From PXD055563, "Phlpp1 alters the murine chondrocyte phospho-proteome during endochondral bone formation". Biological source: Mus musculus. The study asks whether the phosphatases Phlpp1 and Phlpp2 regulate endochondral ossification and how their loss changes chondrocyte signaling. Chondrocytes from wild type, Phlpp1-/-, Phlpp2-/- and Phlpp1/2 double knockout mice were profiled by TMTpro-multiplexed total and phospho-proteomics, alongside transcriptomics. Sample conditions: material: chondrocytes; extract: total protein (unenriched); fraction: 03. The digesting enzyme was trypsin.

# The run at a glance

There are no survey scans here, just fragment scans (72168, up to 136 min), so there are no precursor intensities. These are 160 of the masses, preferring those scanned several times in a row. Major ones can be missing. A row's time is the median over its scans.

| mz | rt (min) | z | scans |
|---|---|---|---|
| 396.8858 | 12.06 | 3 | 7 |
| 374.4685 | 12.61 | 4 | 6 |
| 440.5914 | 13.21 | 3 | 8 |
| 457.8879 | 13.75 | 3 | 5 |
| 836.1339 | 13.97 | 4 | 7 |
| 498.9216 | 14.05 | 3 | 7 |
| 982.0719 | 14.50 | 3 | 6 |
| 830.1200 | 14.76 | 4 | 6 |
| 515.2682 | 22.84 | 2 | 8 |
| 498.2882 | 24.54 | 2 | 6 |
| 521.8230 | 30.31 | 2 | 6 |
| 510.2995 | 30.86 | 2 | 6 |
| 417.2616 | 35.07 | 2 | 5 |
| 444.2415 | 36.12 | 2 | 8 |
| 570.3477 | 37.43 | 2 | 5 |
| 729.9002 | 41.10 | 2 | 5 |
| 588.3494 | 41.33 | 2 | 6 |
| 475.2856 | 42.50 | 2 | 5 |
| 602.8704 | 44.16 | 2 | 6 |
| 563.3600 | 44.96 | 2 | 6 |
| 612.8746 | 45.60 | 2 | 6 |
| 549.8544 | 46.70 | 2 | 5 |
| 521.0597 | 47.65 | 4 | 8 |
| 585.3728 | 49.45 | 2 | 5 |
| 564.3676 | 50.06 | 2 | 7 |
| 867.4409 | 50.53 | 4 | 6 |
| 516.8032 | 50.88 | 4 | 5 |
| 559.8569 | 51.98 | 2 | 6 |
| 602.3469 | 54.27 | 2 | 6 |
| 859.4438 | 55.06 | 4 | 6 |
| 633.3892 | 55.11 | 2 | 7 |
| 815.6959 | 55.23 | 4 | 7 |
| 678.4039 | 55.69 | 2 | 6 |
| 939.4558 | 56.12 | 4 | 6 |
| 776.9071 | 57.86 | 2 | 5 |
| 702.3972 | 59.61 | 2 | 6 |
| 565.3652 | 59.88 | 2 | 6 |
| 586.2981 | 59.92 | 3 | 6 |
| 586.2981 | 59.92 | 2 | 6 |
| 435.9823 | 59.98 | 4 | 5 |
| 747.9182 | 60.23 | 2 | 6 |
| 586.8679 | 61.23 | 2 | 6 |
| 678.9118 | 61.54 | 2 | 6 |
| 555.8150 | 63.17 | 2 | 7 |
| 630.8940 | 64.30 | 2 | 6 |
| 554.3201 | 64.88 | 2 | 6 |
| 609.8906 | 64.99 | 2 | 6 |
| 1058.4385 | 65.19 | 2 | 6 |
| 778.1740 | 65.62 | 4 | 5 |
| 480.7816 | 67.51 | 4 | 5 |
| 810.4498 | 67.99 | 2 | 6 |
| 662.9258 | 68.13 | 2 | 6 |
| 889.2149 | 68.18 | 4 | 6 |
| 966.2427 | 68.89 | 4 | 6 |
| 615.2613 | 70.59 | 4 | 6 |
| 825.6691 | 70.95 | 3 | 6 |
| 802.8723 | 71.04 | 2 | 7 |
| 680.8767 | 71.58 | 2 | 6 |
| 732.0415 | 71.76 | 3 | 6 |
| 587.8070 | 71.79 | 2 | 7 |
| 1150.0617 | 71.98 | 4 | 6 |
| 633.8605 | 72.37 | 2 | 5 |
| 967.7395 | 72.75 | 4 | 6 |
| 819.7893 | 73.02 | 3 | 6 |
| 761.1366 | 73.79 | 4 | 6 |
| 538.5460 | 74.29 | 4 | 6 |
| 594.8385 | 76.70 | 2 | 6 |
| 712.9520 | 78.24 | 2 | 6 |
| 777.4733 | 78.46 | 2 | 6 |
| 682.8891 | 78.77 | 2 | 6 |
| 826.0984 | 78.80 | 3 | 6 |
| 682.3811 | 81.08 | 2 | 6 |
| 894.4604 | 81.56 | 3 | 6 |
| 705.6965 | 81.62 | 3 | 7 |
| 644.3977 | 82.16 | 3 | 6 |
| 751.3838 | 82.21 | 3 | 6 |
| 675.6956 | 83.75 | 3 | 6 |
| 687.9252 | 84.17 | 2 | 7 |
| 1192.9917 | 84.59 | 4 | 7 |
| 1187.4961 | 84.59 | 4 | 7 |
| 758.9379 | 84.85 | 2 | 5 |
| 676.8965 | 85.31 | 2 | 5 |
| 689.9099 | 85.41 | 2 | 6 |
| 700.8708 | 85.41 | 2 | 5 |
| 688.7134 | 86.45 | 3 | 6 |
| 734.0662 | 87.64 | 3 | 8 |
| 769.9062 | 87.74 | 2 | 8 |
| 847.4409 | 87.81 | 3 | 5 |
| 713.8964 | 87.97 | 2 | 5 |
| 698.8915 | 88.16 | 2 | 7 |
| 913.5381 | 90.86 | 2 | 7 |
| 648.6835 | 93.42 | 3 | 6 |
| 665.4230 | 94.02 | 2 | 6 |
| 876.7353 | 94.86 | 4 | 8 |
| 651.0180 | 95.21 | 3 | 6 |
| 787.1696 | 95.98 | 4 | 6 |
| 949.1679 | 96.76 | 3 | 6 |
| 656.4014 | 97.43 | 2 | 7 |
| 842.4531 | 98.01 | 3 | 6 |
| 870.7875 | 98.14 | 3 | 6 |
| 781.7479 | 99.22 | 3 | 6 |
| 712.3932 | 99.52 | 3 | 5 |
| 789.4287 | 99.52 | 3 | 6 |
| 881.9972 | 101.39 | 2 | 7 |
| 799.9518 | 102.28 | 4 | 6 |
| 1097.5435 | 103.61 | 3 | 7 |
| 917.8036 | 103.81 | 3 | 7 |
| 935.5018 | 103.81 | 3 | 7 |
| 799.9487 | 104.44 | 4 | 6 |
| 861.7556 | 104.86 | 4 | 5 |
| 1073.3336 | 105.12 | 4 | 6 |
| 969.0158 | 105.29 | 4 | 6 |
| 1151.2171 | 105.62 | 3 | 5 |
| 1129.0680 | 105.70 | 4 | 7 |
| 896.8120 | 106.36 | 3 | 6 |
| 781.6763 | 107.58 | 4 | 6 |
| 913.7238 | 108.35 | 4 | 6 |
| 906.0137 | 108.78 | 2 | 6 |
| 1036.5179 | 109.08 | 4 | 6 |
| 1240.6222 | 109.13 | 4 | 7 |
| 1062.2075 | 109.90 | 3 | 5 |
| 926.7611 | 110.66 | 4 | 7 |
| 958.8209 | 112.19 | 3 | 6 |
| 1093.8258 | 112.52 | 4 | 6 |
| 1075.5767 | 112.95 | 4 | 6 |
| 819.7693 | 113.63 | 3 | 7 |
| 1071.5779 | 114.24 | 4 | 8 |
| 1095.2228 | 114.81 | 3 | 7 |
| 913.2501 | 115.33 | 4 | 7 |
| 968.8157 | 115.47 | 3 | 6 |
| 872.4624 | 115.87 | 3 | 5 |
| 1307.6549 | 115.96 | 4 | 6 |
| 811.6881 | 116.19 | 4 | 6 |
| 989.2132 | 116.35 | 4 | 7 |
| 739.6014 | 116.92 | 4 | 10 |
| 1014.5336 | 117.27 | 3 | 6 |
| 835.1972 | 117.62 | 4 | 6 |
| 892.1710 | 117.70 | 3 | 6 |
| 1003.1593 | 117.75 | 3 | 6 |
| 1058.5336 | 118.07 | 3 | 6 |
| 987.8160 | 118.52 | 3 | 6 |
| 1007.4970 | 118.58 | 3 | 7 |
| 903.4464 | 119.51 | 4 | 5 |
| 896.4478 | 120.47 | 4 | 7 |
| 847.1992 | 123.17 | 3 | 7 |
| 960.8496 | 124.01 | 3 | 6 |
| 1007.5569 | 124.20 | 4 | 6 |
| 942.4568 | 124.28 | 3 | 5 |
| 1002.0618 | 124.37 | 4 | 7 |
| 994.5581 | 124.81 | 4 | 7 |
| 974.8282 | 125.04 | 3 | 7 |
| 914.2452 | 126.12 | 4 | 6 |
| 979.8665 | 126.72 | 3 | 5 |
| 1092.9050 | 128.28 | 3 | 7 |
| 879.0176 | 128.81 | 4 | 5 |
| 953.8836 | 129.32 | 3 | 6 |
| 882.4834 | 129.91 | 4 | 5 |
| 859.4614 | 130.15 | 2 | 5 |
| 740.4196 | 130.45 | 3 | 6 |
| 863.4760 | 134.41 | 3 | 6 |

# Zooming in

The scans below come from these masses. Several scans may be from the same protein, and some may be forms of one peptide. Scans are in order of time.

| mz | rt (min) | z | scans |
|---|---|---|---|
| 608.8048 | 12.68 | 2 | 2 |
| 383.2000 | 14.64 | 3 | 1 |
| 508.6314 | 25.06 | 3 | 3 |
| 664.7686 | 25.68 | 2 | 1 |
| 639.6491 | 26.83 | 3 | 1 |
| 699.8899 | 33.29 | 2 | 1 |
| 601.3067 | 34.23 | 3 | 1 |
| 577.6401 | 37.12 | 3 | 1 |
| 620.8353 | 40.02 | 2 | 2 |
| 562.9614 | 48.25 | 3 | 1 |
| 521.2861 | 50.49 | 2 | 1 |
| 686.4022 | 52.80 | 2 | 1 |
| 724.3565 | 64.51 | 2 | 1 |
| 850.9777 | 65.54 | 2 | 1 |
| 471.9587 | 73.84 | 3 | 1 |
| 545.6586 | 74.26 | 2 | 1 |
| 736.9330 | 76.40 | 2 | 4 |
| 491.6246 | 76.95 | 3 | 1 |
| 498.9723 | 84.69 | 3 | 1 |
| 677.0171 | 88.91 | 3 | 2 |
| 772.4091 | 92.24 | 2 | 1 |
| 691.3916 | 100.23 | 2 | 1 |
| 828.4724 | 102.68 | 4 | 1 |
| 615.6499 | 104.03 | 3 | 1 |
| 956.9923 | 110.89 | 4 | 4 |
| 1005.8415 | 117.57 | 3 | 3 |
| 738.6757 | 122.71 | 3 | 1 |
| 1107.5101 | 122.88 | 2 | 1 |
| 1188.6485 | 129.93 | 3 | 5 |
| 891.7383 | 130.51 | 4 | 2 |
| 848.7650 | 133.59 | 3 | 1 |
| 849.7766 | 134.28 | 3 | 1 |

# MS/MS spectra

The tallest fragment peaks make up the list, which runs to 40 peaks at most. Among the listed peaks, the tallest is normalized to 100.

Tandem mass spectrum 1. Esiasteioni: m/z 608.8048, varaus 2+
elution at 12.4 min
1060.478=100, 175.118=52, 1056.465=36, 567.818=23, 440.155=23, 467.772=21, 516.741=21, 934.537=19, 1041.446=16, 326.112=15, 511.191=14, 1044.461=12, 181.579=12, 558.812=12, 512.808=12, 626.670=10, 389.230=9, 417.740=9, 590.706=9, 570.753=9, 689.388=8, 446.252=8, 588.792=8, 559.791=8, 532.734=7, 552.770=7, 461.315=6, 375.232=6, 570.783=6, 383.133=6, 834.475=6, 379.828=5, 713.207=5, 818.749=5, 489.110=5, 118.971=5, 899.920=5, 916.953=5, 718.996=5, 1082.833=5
Candidate: [+304.2071]-RGSTAGGC[+47.9847]R, probability 0.90
Source protein: Calpain-2 catalytic subunit (Capn2, O08529) (or a close relative)
Ion assignments: 175.12 y1, 440.16 y4, 326.11 y2, 511.19 y5, 389.23 b5^2, 417.74 b6^2, 689.39 b4-NH3, 446.25 b7^2, 461.32 b1, 383.13 y3, 834.48 b6

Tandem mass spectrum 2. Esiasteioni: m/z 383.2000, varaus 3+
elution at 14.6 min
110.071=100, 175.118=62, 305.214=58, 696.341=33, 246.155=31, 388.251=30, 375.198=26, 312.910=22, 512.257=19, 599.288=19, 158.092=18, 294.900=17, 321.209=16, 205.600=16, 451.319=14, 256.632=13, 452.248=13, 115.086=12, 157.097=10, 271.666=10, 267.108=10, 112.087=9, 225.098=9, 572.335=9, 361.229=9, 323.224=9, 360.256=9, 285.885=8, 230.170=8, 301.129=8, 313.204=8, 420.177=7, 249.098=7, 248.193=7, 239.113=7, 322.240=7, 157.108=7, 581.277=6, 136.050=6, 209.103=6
Candidate: [+304.2071]-M[+15.9949]PSHEAR, probability 0.99
Source protein: Isoform 3 of Mitogen-activated protein kinase 14 (Mapk14, P47811-3)
Ion assignments: 110.07 H immonium, 175.12 y1, 305.21 cleaved tag, 696.34 y6, 246.16 y2, 375.20 y3, 512.26 y4, 599.29 y5, 158.09 y1-NH3, 256.63 y4^2, 452.25 b1, 267.11 internal-HE, 112.09 R-NH3 immonium, 225.10 internal-SH, 572.34 b3-CH4SO, 249.10 internal-HE-H2O, 239.11 internal-HE-CO, 157.11 y1-H2O, 581.28 y5-H2O

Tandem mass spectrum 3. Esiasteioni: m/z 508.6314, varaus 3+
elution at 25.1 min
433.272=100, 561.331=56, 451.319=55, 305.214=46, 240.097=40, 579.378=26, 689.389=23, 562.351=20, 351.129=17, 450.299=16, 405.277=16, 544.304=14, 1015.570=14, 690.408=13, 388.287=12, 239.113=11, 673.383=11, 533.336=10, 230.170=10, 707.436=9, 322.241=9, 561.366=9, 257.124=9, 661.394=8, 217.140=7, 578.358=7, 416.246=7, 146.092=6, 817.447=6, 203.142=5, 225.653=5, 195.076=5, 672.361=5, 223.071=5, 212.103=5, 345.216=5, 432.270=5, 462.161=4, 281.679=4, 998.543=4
Candidate: [+304.2071]-QQQQQQK[+304.2071], probability 0.99
Source protein: ATP-binding cassette sub-family F member 1 (Abcf1, Q6P542) (or a close relative)
Ion assignments: 433.27 b1, 561.33 b2, 451.32 y1, 305.21 cleaved tag, 579.38 y2, 689.39 b3, 562.35 y2-NH3, 405.28 a1, 544.30 b2-NH3, 690.41 y3-NH3, 533.34 a2, 707.44 y3, 561.37 y2-H2O, 257.12 internal-QQ, 661.39 a3, 817.45 b4, 672.36 b3-NH3, 281.68 y2-NH3^2

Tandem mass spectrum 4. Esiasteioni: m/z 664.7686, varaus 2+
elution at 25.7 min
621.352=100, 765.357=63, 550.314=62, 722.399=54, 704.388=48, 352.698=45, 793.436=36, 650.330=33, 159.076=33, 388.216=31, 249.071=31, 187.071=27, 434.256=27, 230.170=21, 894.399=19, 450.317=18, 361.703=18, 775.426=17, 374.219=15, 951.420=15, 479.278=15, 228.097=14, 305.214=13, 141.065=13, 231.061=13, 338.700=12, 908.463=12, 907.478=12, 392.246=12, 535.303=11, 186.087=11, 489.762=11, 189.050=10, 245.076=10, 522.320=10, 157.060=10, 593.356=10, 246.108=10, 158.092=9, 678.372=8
Candidate: [+304.2071]-ETDDEGEDD, probability 0.99
Source protein: Acidic leucine-rich nuclear phosphoprotein 32 family member B (Anp32b, Q9EST5)
Ion assignments: 765.36 b4, 650.33 b3, 249.07 y2, 434.26 b1, 894.40 b5, 951.42 b6, 305.21 cleaved tag, 231.06 y2-H2O, 535.30 b2

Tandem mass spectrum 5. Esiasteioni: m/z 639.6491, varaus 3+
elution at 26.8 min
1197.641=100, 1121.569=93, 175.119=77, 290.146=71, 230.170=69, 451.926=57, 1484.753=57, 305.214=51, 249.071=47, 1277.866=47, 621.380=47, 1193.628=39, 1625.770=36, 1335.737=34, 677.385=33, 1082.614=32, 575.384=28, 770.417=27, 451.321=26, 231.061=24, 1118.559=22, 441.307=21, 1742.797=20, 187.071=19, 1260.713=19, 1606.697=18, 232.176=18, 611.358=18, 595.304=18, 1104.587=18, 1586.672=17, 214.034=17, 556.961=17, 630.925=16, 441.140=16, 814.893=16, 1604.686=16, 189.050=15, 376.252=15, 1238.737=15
Candidate: [+304.2071]-K[+304.2071]RETDDEGEDD, probability 0.90
Source protein: Acidic leucine-rich nuclear phosphoprotein 32 family member B (Anp32b, Q9EST5)
Ion assignments: 305.21 cleaved tag, 249.07 y2, 1335.74 b6-H2O, 677.39 b6^2, 770.42 b8^2, 231.06 y2-H2O, 611.36 b5-NH3^2, 1238.74 b5

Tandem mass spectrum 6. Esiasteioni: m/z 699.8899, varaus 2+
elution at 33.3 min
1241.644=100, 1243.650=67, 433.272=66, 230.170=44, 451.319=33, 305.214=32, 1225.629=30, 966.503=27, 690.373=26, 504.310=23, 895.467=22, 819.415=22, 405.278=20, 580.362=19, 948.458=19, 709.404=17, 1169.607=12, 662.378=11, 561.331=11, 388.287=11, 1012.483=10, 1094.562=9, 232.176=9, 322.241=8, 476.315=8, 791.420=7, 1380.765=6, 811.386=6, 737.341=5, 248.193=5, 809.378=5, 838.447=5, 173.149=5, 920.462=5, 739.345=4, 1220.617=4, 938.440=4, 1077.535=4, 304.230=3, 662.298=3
Candidate: [+304.2071]-QAGEEEK[+304.2071], probability 0.99
Source protein: ATP-binding cassette sub-family F member 1 (Abcf1, Q6P542) (or a close relative)
Ion assignments: 433.27 b1, 451.32 y1, 305.21 cleaved tag, 966.50 y6, 690.37 b4, 504.31 b2, 895.47 y5, 819.42 b5, 405.28 a1, 580.36 y2, 948.46 b6, 709.40 y3, 662.38 a4, 561.33 b3, 476.32 a2, 791.42 a5, 838.45 y4, 920.46 a6

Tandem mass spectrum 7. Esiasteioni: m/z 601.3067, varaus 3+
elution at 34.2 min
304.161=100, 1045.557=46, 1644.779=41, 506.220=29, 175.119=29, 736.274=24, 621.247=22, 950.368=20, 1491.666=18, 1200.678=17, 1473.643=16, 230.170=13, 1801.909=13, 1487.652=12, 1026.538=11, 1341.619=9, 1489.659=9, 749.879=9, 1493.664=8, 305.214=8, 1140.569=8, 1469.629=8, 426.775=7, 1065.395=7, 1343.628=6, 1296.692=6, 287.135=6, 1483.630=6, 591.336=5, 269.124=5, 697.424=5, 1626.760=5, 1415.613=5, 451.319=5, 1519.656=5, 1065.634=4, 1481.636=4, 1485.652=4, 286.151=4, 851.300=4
Candidate: [+304.2071]-K[+304.2071]DVDDDSDER, probability 0.99
Source protein: ATP-binding cassette sub-family F member 1 (Abcf1, Q6P542)
Ion assignments: 304.16 y2, 506.22 y4, 175.12 y1, 736.27 y6, 621.25 y5, 950.37 y8, 1801.91 p, 749.88 b8^2, 305.21 cleaved tag, 426.78 b2^2, 1065.40 y9, 1296.69 b6, 287.14 y2-NH3, 591.34 b5^2, 286.15 y2-H2O, 851.30 y7

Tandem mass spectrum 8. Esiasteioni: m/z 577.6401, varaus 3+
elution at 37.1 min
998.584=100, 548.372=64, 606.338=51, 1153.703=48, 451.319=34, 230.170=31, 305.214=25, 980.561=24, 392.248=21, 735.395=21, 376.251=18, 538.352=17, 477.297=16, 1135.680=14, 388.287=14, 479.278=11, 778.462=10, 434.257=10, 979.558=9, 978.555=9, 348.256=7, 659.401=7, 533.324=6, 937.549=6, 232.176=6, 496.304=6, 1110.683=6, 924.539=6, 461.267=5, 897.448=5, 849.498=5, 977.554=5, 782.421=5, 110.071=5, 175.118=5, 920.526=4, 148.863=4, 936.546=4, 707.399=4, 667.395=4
Candidate: [+304.2071]-SSQQVDDESK[+304.2071], probability 0.99
Source protein: S1 RNA-binding domain-containing protein 1 (Srbd1, Q497V5)
Ion assignments: 451.32 y1, 305.21 cleaved tag, 392.25 b1, 735.40 b4, 538.35 y2, 479.28 b2, 461.27 b2-H2O, 897.45 y5, 782.42 y4, 707.40 a4, 667.40 y3

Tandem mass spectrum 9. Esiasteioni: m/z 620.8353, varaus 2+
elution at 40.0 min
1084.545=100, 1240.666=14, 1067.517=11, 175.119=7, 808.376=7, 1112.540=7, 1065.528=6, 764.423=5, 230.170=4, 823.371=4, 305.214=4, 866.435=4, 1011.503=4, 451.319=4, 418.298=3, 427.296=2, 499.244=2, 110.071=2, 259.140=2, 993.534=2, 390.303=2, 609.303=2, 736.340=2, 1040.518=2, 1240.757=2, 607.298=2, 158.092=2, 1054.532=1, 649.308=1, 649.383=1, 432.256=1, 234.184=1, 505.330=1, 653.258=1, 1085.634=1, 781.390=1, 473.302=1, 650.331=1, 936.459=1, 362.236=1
Candidate: [+304.2071]-ISSGC[+57.0215]GVTR, probability 0.90
Ion assignments: 1240.67 p, 175.12 y1, 823.37 y8, 305.21 cleaved tag, 866.44 b6, 418.30 b1, 259.14 y2-NH3, 390.30 a1, 736.34 y7, 158.09 y1-NH3, 649.31 y6, 649.38 b4, 432.26 y4, 505.33 b2

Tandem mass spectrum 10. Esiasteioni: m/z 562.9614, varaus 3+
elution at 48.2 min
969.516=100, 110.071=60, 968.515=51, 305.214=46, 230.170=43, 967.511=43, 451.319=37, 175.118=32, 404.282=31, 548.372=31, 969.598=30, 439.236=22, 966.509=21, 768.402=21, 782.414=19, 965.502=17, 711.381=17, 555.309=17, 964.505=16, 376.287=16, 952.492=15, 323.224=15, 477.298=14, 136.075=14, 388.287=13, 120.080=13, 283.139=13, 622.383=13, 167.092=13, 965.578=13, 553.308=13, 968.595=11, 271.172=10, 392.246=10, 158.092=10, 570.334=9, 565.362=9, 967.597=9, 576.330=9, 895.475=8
Candidate: [+304.2071]-VFC[+57.0215]GHC[+57.0215]GNK[+304.2071], probability 0.99
Source protein: RNA-binding protein NOB1 (Nob1, Q8BW10)
Ion assignments: 110.07 H immonium, 305.21 cleaved tag, 451.32 y1, 404.28 b1, 768.40 b4, 782.41 y4, 711.38 b3, 376.29 a1, 120.08 F immonium, 622.38 y3, 565.36 y2

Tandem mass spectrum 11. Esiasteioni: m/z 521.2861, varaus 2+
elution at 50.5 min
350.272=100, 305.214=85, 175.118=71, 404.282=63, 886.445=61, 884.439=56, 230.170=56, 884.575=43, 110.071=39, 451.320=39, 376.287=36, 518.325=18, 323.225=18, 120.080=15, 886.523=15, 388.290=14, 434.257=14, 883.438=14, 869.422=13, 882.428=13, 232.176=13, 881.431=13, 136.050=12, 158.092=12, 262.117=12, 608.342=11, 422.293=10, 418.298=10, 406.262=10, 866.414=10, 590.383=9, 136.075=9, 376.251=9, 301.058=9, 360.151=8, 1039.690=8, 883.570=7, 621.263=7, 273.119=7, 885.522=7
Candidate: unknown

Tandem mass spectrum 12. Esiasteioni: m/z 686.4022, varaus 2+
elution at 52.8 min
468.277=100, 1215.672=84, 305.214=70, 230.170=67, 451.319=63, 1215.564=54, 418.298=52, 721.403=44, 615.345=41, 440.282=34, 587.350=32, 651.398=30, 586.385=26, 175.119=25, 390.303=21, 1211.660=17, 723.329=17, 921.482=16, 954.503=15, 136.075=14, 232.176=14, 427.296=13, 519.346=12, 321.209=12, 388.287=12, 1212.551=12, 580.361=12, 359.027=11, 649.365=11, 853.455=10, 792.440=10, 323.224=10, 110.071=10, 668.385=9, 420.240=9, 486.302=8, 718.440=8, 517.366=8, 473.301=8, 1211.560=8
Candidate: [+304.2071]-LTSDAEK[+304.2071], probability 0.99
Source protein: S1 RNA-binding domain-containing protein 1 (Srbd1, Q497V5) (or a close relative)
Ion assignments: 305.21 cleaved tag, 451.32 y1, 418.30 b1, 721.40 b4, 651.40 y3, 390.30 a1, 921.48 b6, 954.50 y6, 519.35 b2, 580.36 y2, 853.46 y5, 792.44 b5

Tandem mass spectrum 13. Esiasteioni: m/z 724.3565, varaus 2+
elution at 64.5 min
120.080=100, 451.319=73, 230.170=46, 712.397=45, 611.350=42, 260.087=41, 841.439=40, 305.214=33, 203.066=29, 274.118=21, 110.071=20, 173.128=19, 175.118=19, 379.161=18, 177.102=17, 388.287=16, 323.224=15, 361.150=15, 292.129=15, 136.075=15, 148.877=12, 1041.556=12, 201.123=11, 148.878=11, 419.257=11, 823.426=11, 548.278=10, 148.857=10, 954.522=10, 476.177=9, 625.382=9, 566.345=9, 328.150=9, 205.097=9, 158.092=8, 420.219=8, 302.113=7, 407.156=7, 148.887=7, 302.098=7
Candidate: SDGFSIETC[+57.0215]K[+304.2071], probability 0.99
Source protein: Calpain-2 catalytic subunit (Capn2, O08529)
Ion assignments: 120.08 F immonium, 451.32 y1, 712.40 y3, 611.35 y2, 260.09 b3, 841.44 y4, 305.21 cleaved tag, 203.07 b2, 274.12 internal-GFS-H2O, 173.13 internal-SI-CO, 379.16 a4, 177.10 internal-GF-CO, 292.13 internal-GFS, 1041.56 y6, 201.12 internal-SI, 823.43 y4-H2O, 954.52 y5, 476.18 b5-H2O, 205.10 internal-GF, 407.16 b4

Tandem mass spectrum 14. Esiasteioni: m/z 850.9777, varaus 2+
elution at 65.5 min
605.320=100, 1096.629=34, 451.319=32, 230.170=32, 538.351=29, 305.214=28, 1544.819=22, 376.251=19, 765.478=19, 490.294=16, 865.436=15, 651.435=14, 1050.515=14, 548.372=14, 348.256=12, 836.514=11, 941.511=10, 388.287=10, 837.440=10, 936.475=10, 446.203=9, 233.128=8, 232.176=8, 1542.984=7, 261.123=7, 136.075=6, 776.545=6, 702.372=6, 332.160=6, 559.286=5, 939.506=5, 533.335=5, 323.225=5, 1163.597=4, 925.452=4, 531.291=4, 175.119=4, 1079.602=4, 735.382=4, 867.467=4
Candidate: [+304.2071]-ANDPYANLSK[+304.2071], probability 0.99
Source protein: ATP-binding cassette sub-family F member 1 (Abcf1, Q6P542)
Ion assignments: 605.32 b3, 1096.63 y7, 451.32 y1, 538.35 y2, 305.21 cleaved tag, 376.25 b1, 765.48 y4, 490.29 b2, 865.44 b5, 651.44 y3, 1050.52 b7, 348.26 a1, 836.51 y5, 837.44 a5, 936.48 b6, 446.20 internal-PYAN, 233.13 internal-PY-CO, 261.12 internal-PY, 136.08 Y immonium, 702.37 b4, 332.16 internal-PYA, 559.29 internal-PYANL, 1163.60 b8, 1079.60 y7-NH3

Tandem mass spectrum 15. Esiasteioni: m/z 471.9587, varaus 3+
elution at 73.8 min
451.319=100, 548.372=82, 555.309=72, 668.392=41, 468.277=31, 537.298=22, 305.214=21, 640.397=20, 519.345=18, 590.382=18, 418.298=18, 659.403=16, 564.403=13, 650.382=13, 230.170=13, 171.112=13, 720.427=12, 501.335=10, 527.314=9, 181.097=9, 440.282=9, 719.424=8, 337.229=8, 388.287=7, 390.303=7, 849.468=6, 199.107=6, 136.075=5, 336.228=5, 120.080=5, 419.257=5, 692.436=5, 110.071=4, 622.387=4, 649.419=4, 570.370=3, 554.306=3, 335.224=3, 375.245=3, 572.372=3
Candidate: [+304.2071]-YSLPTPK[+304.2071], probability 0.99
Source protein: RNA-binding protein NOB1 (Nob1, Q8BW10)
Ion assignments: 451.32 y1, 548.37 y2, 555.31 b2, 668.39 b3, 468.28 b1, 537.30 b2-H2O, 305.21 cleaved tag, 640.40 a3, 650.38 b3-H2O, 171.11 internal-PT-CO, 527.31 a2, 181.10 internal-PT-H2O, 440.28 a1, 199.11 internal-PT, 136.08 Y immonium, 649.42 y3

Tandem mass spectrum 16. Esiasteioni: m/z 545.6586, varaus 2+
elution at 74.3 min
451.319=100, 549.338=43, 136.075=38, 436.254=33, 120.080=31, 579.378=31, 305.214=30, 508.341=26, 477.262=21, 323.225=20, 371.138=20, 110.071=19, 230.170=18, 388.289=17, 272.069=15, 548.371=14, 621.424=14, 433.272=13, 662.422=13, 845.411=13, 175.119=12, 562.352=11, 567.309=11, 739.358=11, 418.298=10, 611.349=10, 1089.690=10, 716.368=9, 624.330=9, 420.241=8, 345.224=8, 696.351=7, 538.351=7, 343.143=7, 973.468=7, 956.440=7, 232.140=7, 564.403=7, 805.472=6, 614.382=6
Candidate: unassigned

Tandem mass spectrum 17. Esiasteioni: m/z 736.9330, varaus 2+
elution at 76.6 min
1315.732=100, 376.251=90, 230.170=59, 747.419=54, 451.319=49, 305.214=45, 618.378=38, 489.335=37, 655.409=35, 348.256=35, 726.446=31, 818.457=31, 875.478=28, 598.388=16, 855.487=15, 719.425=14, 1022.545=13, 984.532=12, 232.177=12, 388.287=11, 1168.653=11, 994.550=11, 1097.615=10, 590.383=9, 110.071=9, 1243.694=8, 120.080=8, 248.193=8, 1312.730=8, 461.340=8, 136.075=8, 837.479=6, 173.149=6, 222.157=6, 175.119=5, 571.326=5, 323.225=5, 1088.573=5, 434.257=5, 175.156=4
Candidate: [+304.2071]-ALEEAGFK[+304.2071], probability 0.99
Source protein: Calpain-2 catalytic subunit (Capn2, O08529)
Ion assignments: 376.25 b1, 747.42 b4, 451.32 y1, 305.21 cleaved tag, 618.38 b3, 489.34 b2, 655.41 y3, 348.26 a1, 726.45 y4, 818.46 b5, 875.48 b6, 598.39 y2, 855.49 y5, 719.43 a4, 1022.55 b7, 984.53 y6, 994.55 a7, 1097.62 y7, 590.38 a3, 120.08 F immonium, 461.34 a2, 837.48 y5-H2O

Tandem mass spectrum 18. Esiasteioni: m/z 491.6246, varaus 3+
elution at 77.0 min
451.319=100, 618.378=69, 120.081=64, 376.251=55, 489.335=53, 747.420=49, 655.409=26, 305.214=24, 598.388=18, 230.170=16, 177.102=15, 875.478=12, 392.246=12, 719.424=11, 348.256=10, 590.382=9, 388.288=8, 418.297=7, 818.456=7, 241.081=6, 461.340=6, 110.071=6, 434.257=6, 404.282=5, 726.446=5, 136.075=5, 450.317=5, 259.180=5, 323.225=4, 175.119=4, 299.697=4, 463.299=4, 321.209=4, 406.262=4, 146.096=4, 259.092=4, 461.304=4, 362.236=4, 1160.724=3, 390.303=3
The same neutral mass as scan 17, in a different charge state and at about the same time. The peaks in common include that scan's b3, b4, b5, b6, y1, y2, y3 and y4.
Candidate: [+304.2071]-ALEEAGFK[+304.2071], probability 0.99
Source protein: Calpain-2 catalytic subunit (Capn2, O08529)
Ion assignments: 451.32 y1, 618.38 b3, 120.08 F immonium, 376.25 b1, 489.34 b2, 747.42 b4, 655.41 y3, 305.21 cleaved tag, 598.39 y2, 875.48 b6, 719.42 a4, 348.26 a1, 590.38 a3, 818.46 b5, 241.08 internal-EE-H2O, 461.34 a2, 726.45 y4, 299.70 y2^2, 259.09 internal-EE

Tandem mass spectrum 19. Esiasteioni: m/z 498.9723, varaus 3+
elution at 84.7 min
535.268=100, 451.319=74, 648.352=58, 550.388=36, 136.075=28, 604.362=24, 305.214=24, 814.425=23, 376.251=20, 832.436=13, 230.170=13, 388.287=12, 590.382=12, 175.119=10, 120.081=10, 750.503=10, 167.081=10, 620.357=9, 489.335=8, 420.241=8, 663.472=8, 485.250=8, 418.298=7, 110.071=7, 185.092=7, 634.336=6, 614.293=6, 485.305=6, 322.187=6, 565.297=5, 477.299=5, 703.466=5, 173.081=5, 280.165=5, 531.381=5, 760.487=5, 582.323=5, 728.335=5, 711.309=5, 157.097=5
Candidate: [+304.2071]-DDIPSLVK[+304.2071], probability 0.99
Source protein: Hydroxyacid-oxoacid transhydrogenase, mitochondrial (Adhfe1, Q8R0N6)
Ion assignments: 535.27 b2, 451.32 y1, 648.35 b3, 550.39 y2, 305.21 cleaved tag, 814.43 b5-H2O, 832.44 b5, 750.50 y4, 167.08 internal-PS-H2O, 620.36 a3, 420.24 b1, 663.47 y3, 185.09 internal-PS, 157.10 internal-PS-CO

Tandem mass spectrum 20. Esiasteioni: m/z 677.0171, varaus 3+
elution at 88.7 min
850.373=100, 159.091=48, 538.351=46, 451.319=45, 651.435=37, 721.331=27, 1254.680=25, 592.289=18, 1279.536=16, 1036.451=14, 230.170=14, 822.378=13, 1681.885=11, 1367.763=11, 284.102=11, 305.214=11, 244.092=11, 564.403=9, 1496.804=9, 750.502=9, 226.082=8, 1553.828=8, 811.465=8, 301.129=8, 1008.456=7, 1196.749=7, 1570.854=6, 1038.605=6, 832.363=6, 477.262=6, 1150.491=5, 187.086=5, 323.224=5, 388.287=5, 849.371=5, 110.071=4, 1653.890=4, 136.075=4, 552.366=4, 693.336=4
Candidate: [+304.2071]-GDDEEWNEVLSK[+304.2071], probability 0.99
Source protein: RNA cytidine acetyltransferase (Nat10, Q8K224)
Ion assignments: 850.37 b5, 159.09 W immonium, 538.35 y2, 451.32 y1, 651.44 y3, 721.33 b4, 592.29 b3, 1279.54 b8, 1036.45 b6, 822.38 a5, 305.21 cleaved tag, 244.09 internal-NE, 750.50 y4, 226.08 internal-NE-H2O, 301.13 internal-WN, 1008.46 a6, 832.36 b5-H2O, 477.26 b2, 1150.49 b7, 693.34 a4

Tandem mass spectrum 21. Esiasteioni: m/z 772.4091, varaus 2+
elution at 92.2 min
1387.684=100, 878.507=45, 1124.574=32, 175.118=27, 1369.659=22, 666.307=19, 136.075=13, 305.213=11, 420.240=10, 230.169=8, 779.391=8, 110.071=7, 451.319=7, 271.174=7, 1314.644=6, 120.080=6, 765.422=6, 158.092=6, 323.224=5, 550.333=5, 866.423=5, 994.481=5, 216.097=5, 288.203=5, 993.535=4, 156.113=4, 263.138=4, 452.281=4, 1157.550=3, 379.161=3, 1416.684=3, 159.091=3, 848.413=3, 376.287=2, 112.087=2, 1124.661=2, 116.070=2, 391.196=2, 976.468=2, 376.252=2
Candidate: [+304.2071]-DMDLSQYVIR, probability 0.99
Source protein: RNA cytidine acetyltransferase (Nat10, Q8K224)
Ion assignments: 878.51 y7, 1124.57 y9, 175.12 y1, 666.31 b3, 136.08 Y immonium, 305.21 cleaved tag, 420.24 b1, 779.39 b4, 271.17 y2-NH3, 765.42 y6, 158.09 y1-NH3, 550.33 y4, 866.42 b5, 994.48 b6, 216.10 internal-SQ, 288.20 y2, 993.54 y8, 263.14 internal-YV, 1157.55 b7, 379.16 internal-SQY, 848.41 b5-H2O, 112.09 R-NH3 immonium, 391.20 internal-QYV, 976.47 b6-H2O

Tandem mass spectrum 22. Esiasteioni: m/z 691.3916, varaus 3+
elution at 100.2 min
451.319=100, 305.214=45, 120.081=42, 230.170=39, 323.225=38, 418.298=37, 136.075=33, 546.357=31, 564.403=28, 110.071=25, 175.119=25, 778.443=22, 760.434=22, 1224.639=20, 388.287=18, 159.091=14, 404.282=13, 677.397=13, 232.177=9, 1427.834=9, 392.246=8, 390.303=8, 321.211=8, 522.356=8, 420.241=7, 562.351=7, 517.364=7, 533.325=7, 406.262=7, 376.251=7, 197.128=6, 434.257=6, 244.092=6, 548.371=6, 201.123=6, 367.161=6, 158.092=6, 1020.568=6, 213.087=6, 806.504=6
Candidate: unknown

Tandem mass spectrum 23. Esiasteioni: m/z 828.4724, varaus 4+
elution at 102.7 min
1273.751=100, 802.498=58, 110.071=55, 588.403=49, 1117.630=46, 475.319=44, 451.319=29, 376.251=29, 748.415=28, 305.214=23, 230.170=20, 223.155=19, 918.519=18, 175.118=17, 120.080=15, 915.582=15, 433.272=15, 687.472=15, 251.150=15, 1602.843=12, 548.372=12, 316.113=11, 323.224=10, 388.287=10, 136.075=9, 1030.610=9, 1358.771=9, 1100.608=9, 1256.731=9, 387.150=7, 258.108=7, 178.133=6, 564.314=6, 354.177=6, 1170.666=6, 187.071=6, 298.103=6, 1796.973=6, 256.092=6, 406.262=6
Candidate: [+304.2071]-AVLVDLN[+0.9840]GTLHIEDAAVPGAQEALK[+304.2071]R isolated at M+1, probability 0.90
Source protein: Haloacid dehalogenase-like hydrolase domain-containing protein 2 (Hdhd2, Q3UGR5)
Ion assignments: 1273.75 y9, 802.50 b5, 110.07 H immonium, 588.40 b3, 475.32 b2, 376.25 b1, 305.21 cleaved tag, 223.16 internal-LH-CO, 175.12 y1, 915.58 b6, 687.47 b4, 251.15 internal-LH, 316.11 internal-EDA, 1030.61 b7, 1256.73 y9-NH3, 387.15 internal-EDAA, 258.11 internal-QE, 354.18 internal-PGAQ, 1170.67 b9-H2O, 187.07 internal-DA, 298.10 internal-EDA-H2O

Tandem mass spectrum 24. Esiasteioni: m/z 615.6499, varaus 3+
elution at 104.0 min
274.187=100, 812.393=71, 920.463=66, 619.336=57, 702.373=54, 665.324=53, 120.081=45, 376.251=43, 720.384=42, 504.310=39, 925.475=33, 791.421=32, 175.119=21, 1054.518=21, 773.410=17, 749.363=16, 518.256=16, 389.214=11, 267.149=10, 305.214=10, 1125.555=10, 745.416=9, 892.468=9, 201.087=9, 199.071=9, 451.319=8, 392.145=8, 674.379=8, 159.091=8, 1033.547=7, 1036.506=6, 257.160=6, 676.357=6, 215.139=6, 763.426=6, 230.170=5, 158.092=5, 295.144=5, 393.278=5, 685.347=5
Candidate: [+304.2071]-AQDTAELFFEDVR, probability 0.99
Source protein: Long-chain specific acyl-CoA dehydrogenase, mitochondrial (Acadl, P51174)
Ion assignments: 274.19 y2, 812.39 y6, 920.46 b6, 619.34 b3, 702.37 b4-H2O, 665.32 y5, 120.08 F immonium, 376.25 b1, 720.38 b4, 504.31 b2, 925.48 y7, 791.42 b5, 175.12 y1, 1054.52 y8, 773.41 b5-H2O, 518.26 y4, 389.21 y3, 267.15 internal-FF-CO, 305.21 cleaved tag, 1125.56 y9, 892.47 a6, 201.09 internal-AE, 392.15 internal-FED, 1033.55 b7, 1036.51 y8-H2O, 257.16 y2-NH3, 763.43 a5, 158.09 y1-NH3, 295.14 internal-FF

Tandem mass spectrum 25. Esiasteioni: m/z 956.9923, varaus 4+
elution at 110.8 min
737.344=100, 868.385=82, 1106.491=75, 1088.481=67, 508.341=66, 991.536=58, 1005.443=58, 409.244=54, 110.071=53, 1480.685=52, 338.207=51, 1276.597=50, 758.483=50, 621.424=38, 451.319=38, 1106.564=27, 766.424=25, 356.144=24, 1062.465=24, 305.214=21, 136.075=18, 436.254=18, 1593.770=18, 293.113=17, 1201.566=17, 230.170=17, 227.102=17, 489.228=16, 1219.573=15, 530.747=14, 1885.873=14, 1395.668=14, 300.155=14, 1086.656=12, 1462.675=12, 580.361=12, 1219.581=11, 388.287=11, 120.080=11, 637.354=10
Candidate: [+304.2071]-MGEDMHTIGFGIYEVPEELTGQTNIHLGK[+304.2071], probability 0.99
Source protein: Calpain-2 catalytic subunit (Capn2, O08529)
Ion assignments: 737.34 b4, 868.39 b5, 1106.49 b7, 1088.48 b7-H2O, 508.34 y2, 1005.44 b6, 110.07 H immonium, 1480.69 b11, 1276.60 b9, 758.48 y4, 621.42 y3, 451.32 y1, 356.14 internal-PEE, 305.21 cleaved tag, 136.08 Y immonium, 436.25 b1, 1593.77 b12, 293.11 internal-YE, 1201.57 b8-H2O, 227.10 internal-PE, 1219.57 b8, 1885.87 b14, 1086.66 y7, 1462.68 b11-H2O, 120.08 F immonium

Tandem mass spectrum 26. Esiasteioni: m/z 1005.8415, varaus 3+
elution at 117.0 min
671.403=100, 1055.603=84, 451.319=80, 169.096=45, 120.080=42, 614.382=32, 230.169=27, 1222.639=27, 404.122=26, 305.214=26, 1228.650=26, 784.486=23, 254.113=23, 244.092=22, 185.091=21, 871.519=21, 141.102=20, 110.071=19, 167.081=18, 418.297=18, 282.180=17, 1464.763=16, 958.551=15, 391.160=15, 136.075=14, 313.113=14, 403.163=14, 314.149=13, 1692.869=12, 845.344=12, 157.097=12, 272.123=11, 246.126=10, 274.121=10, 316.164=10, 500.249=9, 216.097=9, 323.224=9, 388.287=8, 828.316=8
Candidate: NEC[+57.0215]LEAGALFQDPSFPALPSSLGYK[+304.2071], probability 0.90
Source protein: Calpain-2 catalytic subunit (Capn2, O08529)
Ion assignments: 671.40 y3, 1055.60 y7, 451.32 y1, 169.10 internal-PA, 120.08 F immonium, 614.38 y2, 404.12 b3, 305.21 cleaved tag, 784.49 y4, 254.11 internal-PSS-H2O, 244.09 b2, 185.09 internal-PS, 871.52 y5, 141.10 internal-PA-CO, 167.08 internal-PS-H2O, 282.18 internal-PAL, 958.55 y6, 391.16 internal-FQD, 136.08 Y immonium, 403.16 internal-EC[+57.0215]L, 845.34 b8, 157.10 internal-PS-CO, 272.12 internal-PSS, 246.13 internal-C[+57.0215]L-CO, 274.12 internal-C[+57.0215]L, 316.16 internal-FPA, 500.25 internal-PSFPA, 216.10 a2, 828.32 b8-NH3

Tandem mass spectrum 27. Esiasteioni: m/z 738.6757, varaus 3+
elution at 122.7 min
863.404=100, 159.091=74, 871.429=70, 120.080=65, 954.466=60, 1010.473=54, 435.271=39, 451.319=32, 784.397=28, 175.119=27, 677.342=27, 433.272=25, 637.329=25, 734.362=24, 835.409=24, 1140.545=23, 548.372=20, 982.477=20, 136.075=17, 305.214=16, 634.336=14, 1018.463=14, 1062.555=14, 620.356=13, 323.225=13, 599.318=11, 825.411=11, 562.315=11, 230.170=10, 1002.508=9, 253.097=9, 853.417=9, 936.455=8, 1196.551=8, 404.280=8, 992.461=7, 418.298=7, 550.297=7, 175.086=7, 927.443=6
Candidate: [+304.2071]-QEDGEFWM[+15.9949]SFSDFLR, probability 0.99
Source protein: Calpain-2 catalytic subunit (Capn2, O08529)
Ion assignments: 863.40 b5, 159.09 W immonium, 871.43 y7, 120.08 F immonium, 954.47 y8-CH4SO, 1010.47 b6, 435.27 y3, 784.40 y6, 175.12 y1, 677.34 b3, 433.27 b1, 637.33 y5, 734.36 b4, 835.41 a5, 1140.55 y9-CH4SO, 982.48 a6, 305.21 cleaved tag, 1018.46 y8, 562.32 b2, 853.42 y7-H2O, 1196.55 b7, 992.46 b6-H2O, 550.30 y4

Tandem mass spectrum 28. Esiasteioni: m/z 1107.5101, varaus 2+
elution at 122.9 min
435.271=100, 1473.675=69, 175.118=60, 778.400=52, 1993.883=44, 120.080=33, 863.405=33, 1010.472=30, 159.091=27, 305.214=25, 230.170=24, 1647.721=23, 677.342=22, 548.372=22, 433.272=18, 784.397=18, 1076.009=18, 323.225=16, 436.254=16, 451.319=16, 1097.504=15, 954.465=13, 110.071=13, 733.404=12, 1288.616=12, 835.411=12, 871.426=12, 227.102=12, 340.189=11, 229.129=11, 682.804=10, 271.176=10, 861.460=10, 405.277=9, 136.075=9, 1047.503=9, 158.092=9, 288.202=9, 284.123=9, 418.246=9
Same neutral mass as scan 27, at another charge and at about the same time. Shared peaks include scan 27's b1, b3, b5, b6, y1, y3, y6 and y7.
Candidate: [+304.2071]-QEDGEFWM[+15.9949]SFSDFLR, probability 0.99
Source protein: Calpain-2 catalytic subunit (Capn2, O08529)
Ion assignments: 435.27 y3, 1473.68 y12-CH4SO, 175.12 y1, 120.08 F immonium, 863.41 b5, 1010.47 b6, 159.09 W immonium, 305.21 cleaved tag, 677.34 b3, 433.27 b1, 784.40 y6, 954.47 y8-CH4SO, 835.41 a5, 871.43 y7, 271.18 y2-NH3, 405.28 a1, 158.09 y1-NH3, 288.20 y2, 418.25 y3-NH3

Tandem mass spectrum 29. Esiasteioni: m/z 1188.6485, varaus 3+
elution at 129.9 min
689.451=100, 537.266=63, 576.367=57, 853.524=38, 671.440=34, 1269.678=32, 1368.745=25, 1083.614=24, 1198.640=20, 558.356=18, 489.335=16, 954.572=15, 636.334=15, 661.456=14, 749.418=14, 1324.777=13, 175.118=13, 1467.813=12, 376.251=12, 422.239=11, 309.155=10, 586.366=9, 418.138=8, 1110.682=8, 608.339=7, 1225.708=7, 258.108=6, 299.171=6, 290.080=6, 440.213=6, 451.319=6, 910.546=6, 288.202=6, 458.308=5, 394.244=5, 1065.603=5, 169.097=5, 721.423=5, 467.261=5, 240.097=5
Candidate: [+304.2071]-ALSIPPNIDVLLC[+57.0215]EQEVVADETPAVQAVLR, probability 0.99
Source protein: ATP-binding cassette sub-family F member 1 (Abcf1, Q6P542)
Ion assignments: 689.45 b4, 537.27 internal-PPNID, 576.37 b3, 853.52 y8, 671.44 b4-H2O, 1269.68 y12, 1368.75 y13, 1083.61 y10, 1198.64 y11, 558.36 b3-H2O, 489.34 b2, 954.57 y9, 636.33 internal-PPNIDV, 661.46 a4, 1324.78 b10, 175.12 y1, 1467.81 y14, 376.25 b1, 422.24 internal-IPPN, 309.16 internal-PPN, 586.37 y5, 418.14 internal-C[+57.0215]EQ, 1110.68 b8, 1225.71 b9, 258.11 internal-EQ, 299.17 internal-AVQ, 290.08 internal-C[+57.0215]E, 440.21 internal-PNID, 288.20 y2, 458.31 y4, 1065.60 y10-H2O, 169.10 internal-PA, 467.26 internal-PAVQA, 240.10 internal-EQ-H2O

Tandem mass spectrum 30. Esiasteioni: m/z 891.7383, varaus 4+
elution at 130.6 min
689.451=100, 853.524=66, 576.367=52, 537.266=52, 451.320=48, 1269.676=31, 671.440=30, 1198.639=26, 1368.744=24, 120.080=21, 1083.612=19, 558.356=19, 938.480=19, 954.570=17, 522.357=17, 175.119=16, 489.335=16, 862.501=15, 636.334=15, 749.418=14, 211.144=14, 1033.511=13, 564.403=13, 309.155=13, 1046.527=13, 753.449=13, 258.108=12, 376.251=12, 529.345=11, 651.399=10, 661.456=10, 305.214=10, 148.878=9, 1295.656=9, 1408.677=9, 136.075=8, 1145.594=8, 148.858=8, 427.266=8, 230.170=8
The same neutral mass as scan 29, in a different charge state. Shared peaks include scan 29's b4, y1, y8, y9, y10, y11, y12 and y13.
Candidate: [+304.2071]-ALSIPPNIDVLLC[+57.0215]EQEVVADETPAVQAVLR, probability 0.90
Source protein: ATP-binding cassette sub-family F member 1 (Abcf1, Q6P542)
Ion assignments: 689.45 b4, 853.52 y8, 576.37 b3, 537.27 internal-PPNID, 1269.68 y12, 671.44 b4-H2O, 1198.64 y11, 1368.74 y13, 1083.61 y10, 558.36 b3-H2O, 954.57 y9, 175.12 y1, 489.34 b2, 636.33 internal-PPNIDV, 211.14 internal-IP, 309.16 internal-PPN, 258.11 internal-EQ, 376.25 b1, 661.46 a4, 305.21 cleaved tag, 427.27 y8^2

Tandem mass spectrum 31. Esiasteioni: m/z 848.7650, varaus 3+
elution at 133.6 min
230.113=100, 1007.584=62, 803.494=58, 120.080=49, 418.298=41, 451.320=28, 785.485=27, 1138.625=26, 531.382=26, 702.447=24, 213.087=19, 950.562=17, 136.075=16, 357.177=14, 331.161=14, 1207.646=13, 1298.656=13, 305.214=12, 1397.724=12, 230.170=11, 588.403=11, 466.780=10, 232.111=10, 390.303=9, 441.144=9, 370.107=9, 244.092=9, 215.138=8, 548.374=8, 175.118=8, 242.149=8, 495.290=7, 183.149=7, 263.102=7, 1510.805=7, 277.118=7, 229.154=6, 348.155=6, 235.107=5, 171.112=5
Candidate: [+304.2071]-ILGNTFGMC[+57.0215]VLQDFEALTPN, probability 0.99
Source protein: RNA cytidine acetyltransferase (Nat10, Q8K224)
Ion assignments: 230.11 y2, 1007.58 b7, 803.49 b5, 120.08 F immonium, 418.30 b1, 785.49 b5-H2O, 1138.63 b8, 531.38 b2, 702.45 b4, 213.09 y2-NH3, 950.56 b6, 357.18 internal-LQD, 331.16 y3, 1298.66 b9, 305.21 cleaved tag, 1397.72 b10, 588.40 b3, 390.30 a1, 244.09 internal-QD, 215.14 internal-LT, 242.15 internal-LQ, 263.10 internal-DF, 1510.81 b11, 277.12 internal-FE, 348.16 internal-FEA, 235.11 internal-DF-CO, 171.11 internal-LG

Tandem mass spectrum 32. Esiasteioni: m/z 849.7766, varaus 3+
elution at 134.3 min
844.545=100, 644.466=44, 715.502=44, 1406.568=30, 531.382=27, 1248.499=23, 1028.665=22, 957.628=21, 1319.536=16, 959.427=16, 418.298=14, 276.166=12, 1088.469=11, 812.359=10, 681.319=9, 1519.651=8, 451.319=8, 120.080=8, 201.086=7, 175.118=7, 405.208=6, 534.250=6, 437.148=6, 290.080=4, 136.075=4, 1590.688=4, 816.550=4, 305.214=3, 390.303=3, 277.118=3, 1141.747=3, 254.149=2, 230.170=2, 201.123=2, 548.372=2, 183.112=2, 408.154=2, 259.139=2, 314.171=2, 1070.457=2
Candidate: [+304.2071]-LLIAELAISAC[+57.0215]EFMFEETR, probability 0.99
Source protein: Long-chain specific acyl-CoA dehydrogenase, mitochondrial (Acadl, P51174)
Ion assignments: 844.55 b5, 644.47 b3, 715.50 b4, 1406.57 y11, 531.38 b2, 1248.50 y9, 1028.67 b7, 957.63 b6, 1319.54 y10, 959.43 y7, 418.30 b1, 276.17 y2, 1088.47 y8, 812.36 y6, 681.32 y5, 1519.65 y12, 120.08 F immonium, 201.09 internal-AE, 175.12 y1, 405.21 y3, 534.25 y4, 437.15 internal-C[+57.0215]EF, 290.08 internal-C[+57.0215]E, 1590.69 y13, 816.55 a5, 305.21 cleaved tag, 390.30 a1, 277.12 internal-EF, 1141.75 b8, 201.12 internal-IS, 183.11 internal-IS-H2O, 259.14 y2-NH3, 314.17 internal-IAE, 1070.46 y8-H2O

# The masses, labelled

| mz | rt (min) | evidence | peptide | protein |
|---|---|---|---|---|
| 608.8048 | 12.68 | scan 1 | [+304.2071]-RGSTAGGC[+47.9847]R | Capn2 (or a close relative) |
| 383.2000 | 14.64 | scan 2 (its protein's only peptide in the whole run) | [+304.2071]-M[+15.9949]PSHEAR | Mapk14 (rests on one peptide) |
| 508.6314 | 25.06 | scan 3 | [+304.2071]-QQQQQQK[+304.2071] | Abcf1 (or a close relative) |
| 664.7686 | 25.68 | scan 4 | [+304.2071]-ETDDEGEDD | Anp32b |
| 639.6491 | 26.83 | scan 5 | [+304.2071]-K[+304.2071]RETDDEGEDD | Anp32b |
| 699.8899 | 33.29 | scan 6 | [+304.2071]-QAGEEEK[+304.2071] | Abcf1 (or a close relative) |
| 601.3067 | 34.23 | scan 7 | [+304.2071]-K[+304.2071]DVDDDSDER | Abcf1 |
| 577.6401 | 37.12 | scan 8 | [+304.2071]-SSQQVDDESK[+304.2071] | Srbd1 |
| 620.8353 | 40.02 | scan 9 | [+304.2071]-ISSGC[+57.0215]GVTR | - |
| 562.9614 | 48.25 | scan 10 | [+304.2071]-VFC[+57.0215]GHC[+57.0215]GNK[+304.2071] | Nob1 |
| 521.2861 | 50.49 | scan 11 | no label | - |
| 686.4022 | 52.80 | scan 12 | [+304.2071]-LTSDAEK[+304.2071] | Srbd1 (or a close relative) |
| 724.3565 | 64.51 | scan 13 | SDGFSIETC[+57.0215]K[+304.2071] | Capn2 |
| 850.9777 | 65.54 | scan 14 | [+304.2071]-ANDPYANLSK[+304.2071] | Abcf1 |
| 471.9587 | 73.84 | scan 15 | [+304.2071]-YSLPTPK[+304.2071] | Nob1 |
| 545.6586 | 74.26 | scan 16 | no label | - |
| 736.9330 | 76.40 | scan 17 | [+304.2071]-ALEEAGFK[+304.2071] | Capn2 |
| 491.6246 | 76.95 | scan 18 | [+304.2071]-ALEEAGFK[+304.2071] | Capn2 |
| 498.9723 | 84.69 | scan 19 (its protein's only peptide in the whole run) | [+304.2071]-DDIPSLVK[+304.2071] | Adhfe1 (rests on one peptide) |
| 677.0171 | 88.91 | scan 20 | [+304.2071]-GDDEEWNEVLSK[+304.2071] | Nat10 |
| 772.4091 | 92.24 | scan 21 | [+304.2071]-DMDLSQYVIR | Nat10 |
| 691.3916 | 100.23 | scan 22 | no label | - |
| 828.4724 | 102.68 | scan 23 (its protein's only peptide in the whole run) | [+304.2071]-AVLVDLN[+0.9840]GTLHIEDAAVPGAQEALK[+304.2071]R isolated at M+1 | Hdhd2 (rests on one peptide) |
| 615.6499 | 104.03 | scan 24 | [+304.2071]-AQDTAELFFEDVR | Acadl |
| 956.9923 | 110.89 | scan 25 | [+304.2071]-MGEDMHTIGFGIYEVPEELTGQTNIHLGK[+304.2071] | Capn2 |
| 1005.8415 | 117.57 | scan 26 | NEC[+57.0215]LEAGALFQDPSFPALPSSLGYK[+304.2071] | Capn2 |
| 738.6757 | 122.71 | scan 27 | [+304.2071]-QEDGEFWM[+15.9949]SFSDFLR | Capn2 |
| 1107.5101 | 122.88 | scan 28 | [+304.2071]-QEDGEFWM[+15.9949]SFSDFLR | Capn2 |
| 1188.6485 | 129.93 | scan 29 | [+304.2071]-ALSIPPNIDVLLC[+57.0215]EQEVVADETPAVQAVLR | Abcf1 |
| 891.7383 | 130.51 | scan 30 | [+304.2071]-ALSIPPNIDVLLC[+57.0215]EQEVVADETPAVQAVLR | Abcf1 |
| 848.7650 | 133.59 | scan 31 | [+304.2071]-ILGNTFGMC[+57.0215]VLQDFEALTPN | Nat10 |
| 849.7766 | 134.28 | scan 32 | [+304.2071]-LLIAELAISAC[+57.0215]EFMFEETR | Acadl |

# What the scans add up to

- Scans 1, 13, 17, 18, 25, 26, 27 and 28: 6 peptides of Calpain-2 catalytic subunit (Capn2, O08529). These scans cover residues 37-61, 319-333, 367-375, 422-450, 569-578 and 630-637 of its 700 residues. 1 of the peptides could also come from a close relative.
- Scans 3, 6, 7, 14, 29 and 30: 5 peptides of ATP-binding cassette sub-family F member 1 (Abcf1, Q6P542). These scans cover residues 51-57, 66-72, 84-93, 238-247 and 345-374 of its 837 residues. 2 of the peptides could also come from a close relative.
- Scans 4 and 5: 2 peptides of Acidic leucine-rich nuclear phosphoprotein 32 family member B (Anp32b, Q9EST5). These scans cover residues 262-272 of its 272 residues.
- Scans 8 and 12: 2 peptides of S1 RNA-binding domain-containing protein 1 (Srbd1, Q497V5). These scans cover residues 70-79 and 504-510 of its 982 residues. 1 of the peptides could also come from a close relative.
- Scans 10 and 15: 2 peptides of RNA-binding protein NOB1 (Nob1, Q8BW10). These scans cover residues 274-282 and 315-321 of its 403 residues.
- Scans 20, 21 and 31: 3 peptides of RNA cytidine acetyltransferase (Nat10, Q8K224). These scans cover residues 113-132 and 957-978 of its 1024 residues.
- Scans 24 and 32: 2 peptides of Long-chain specific acyl-CoA dehydrogenase, mitochondrial (Acadl, P51174). These scans cover residues 255-267 and 293-311 of its 430 residues.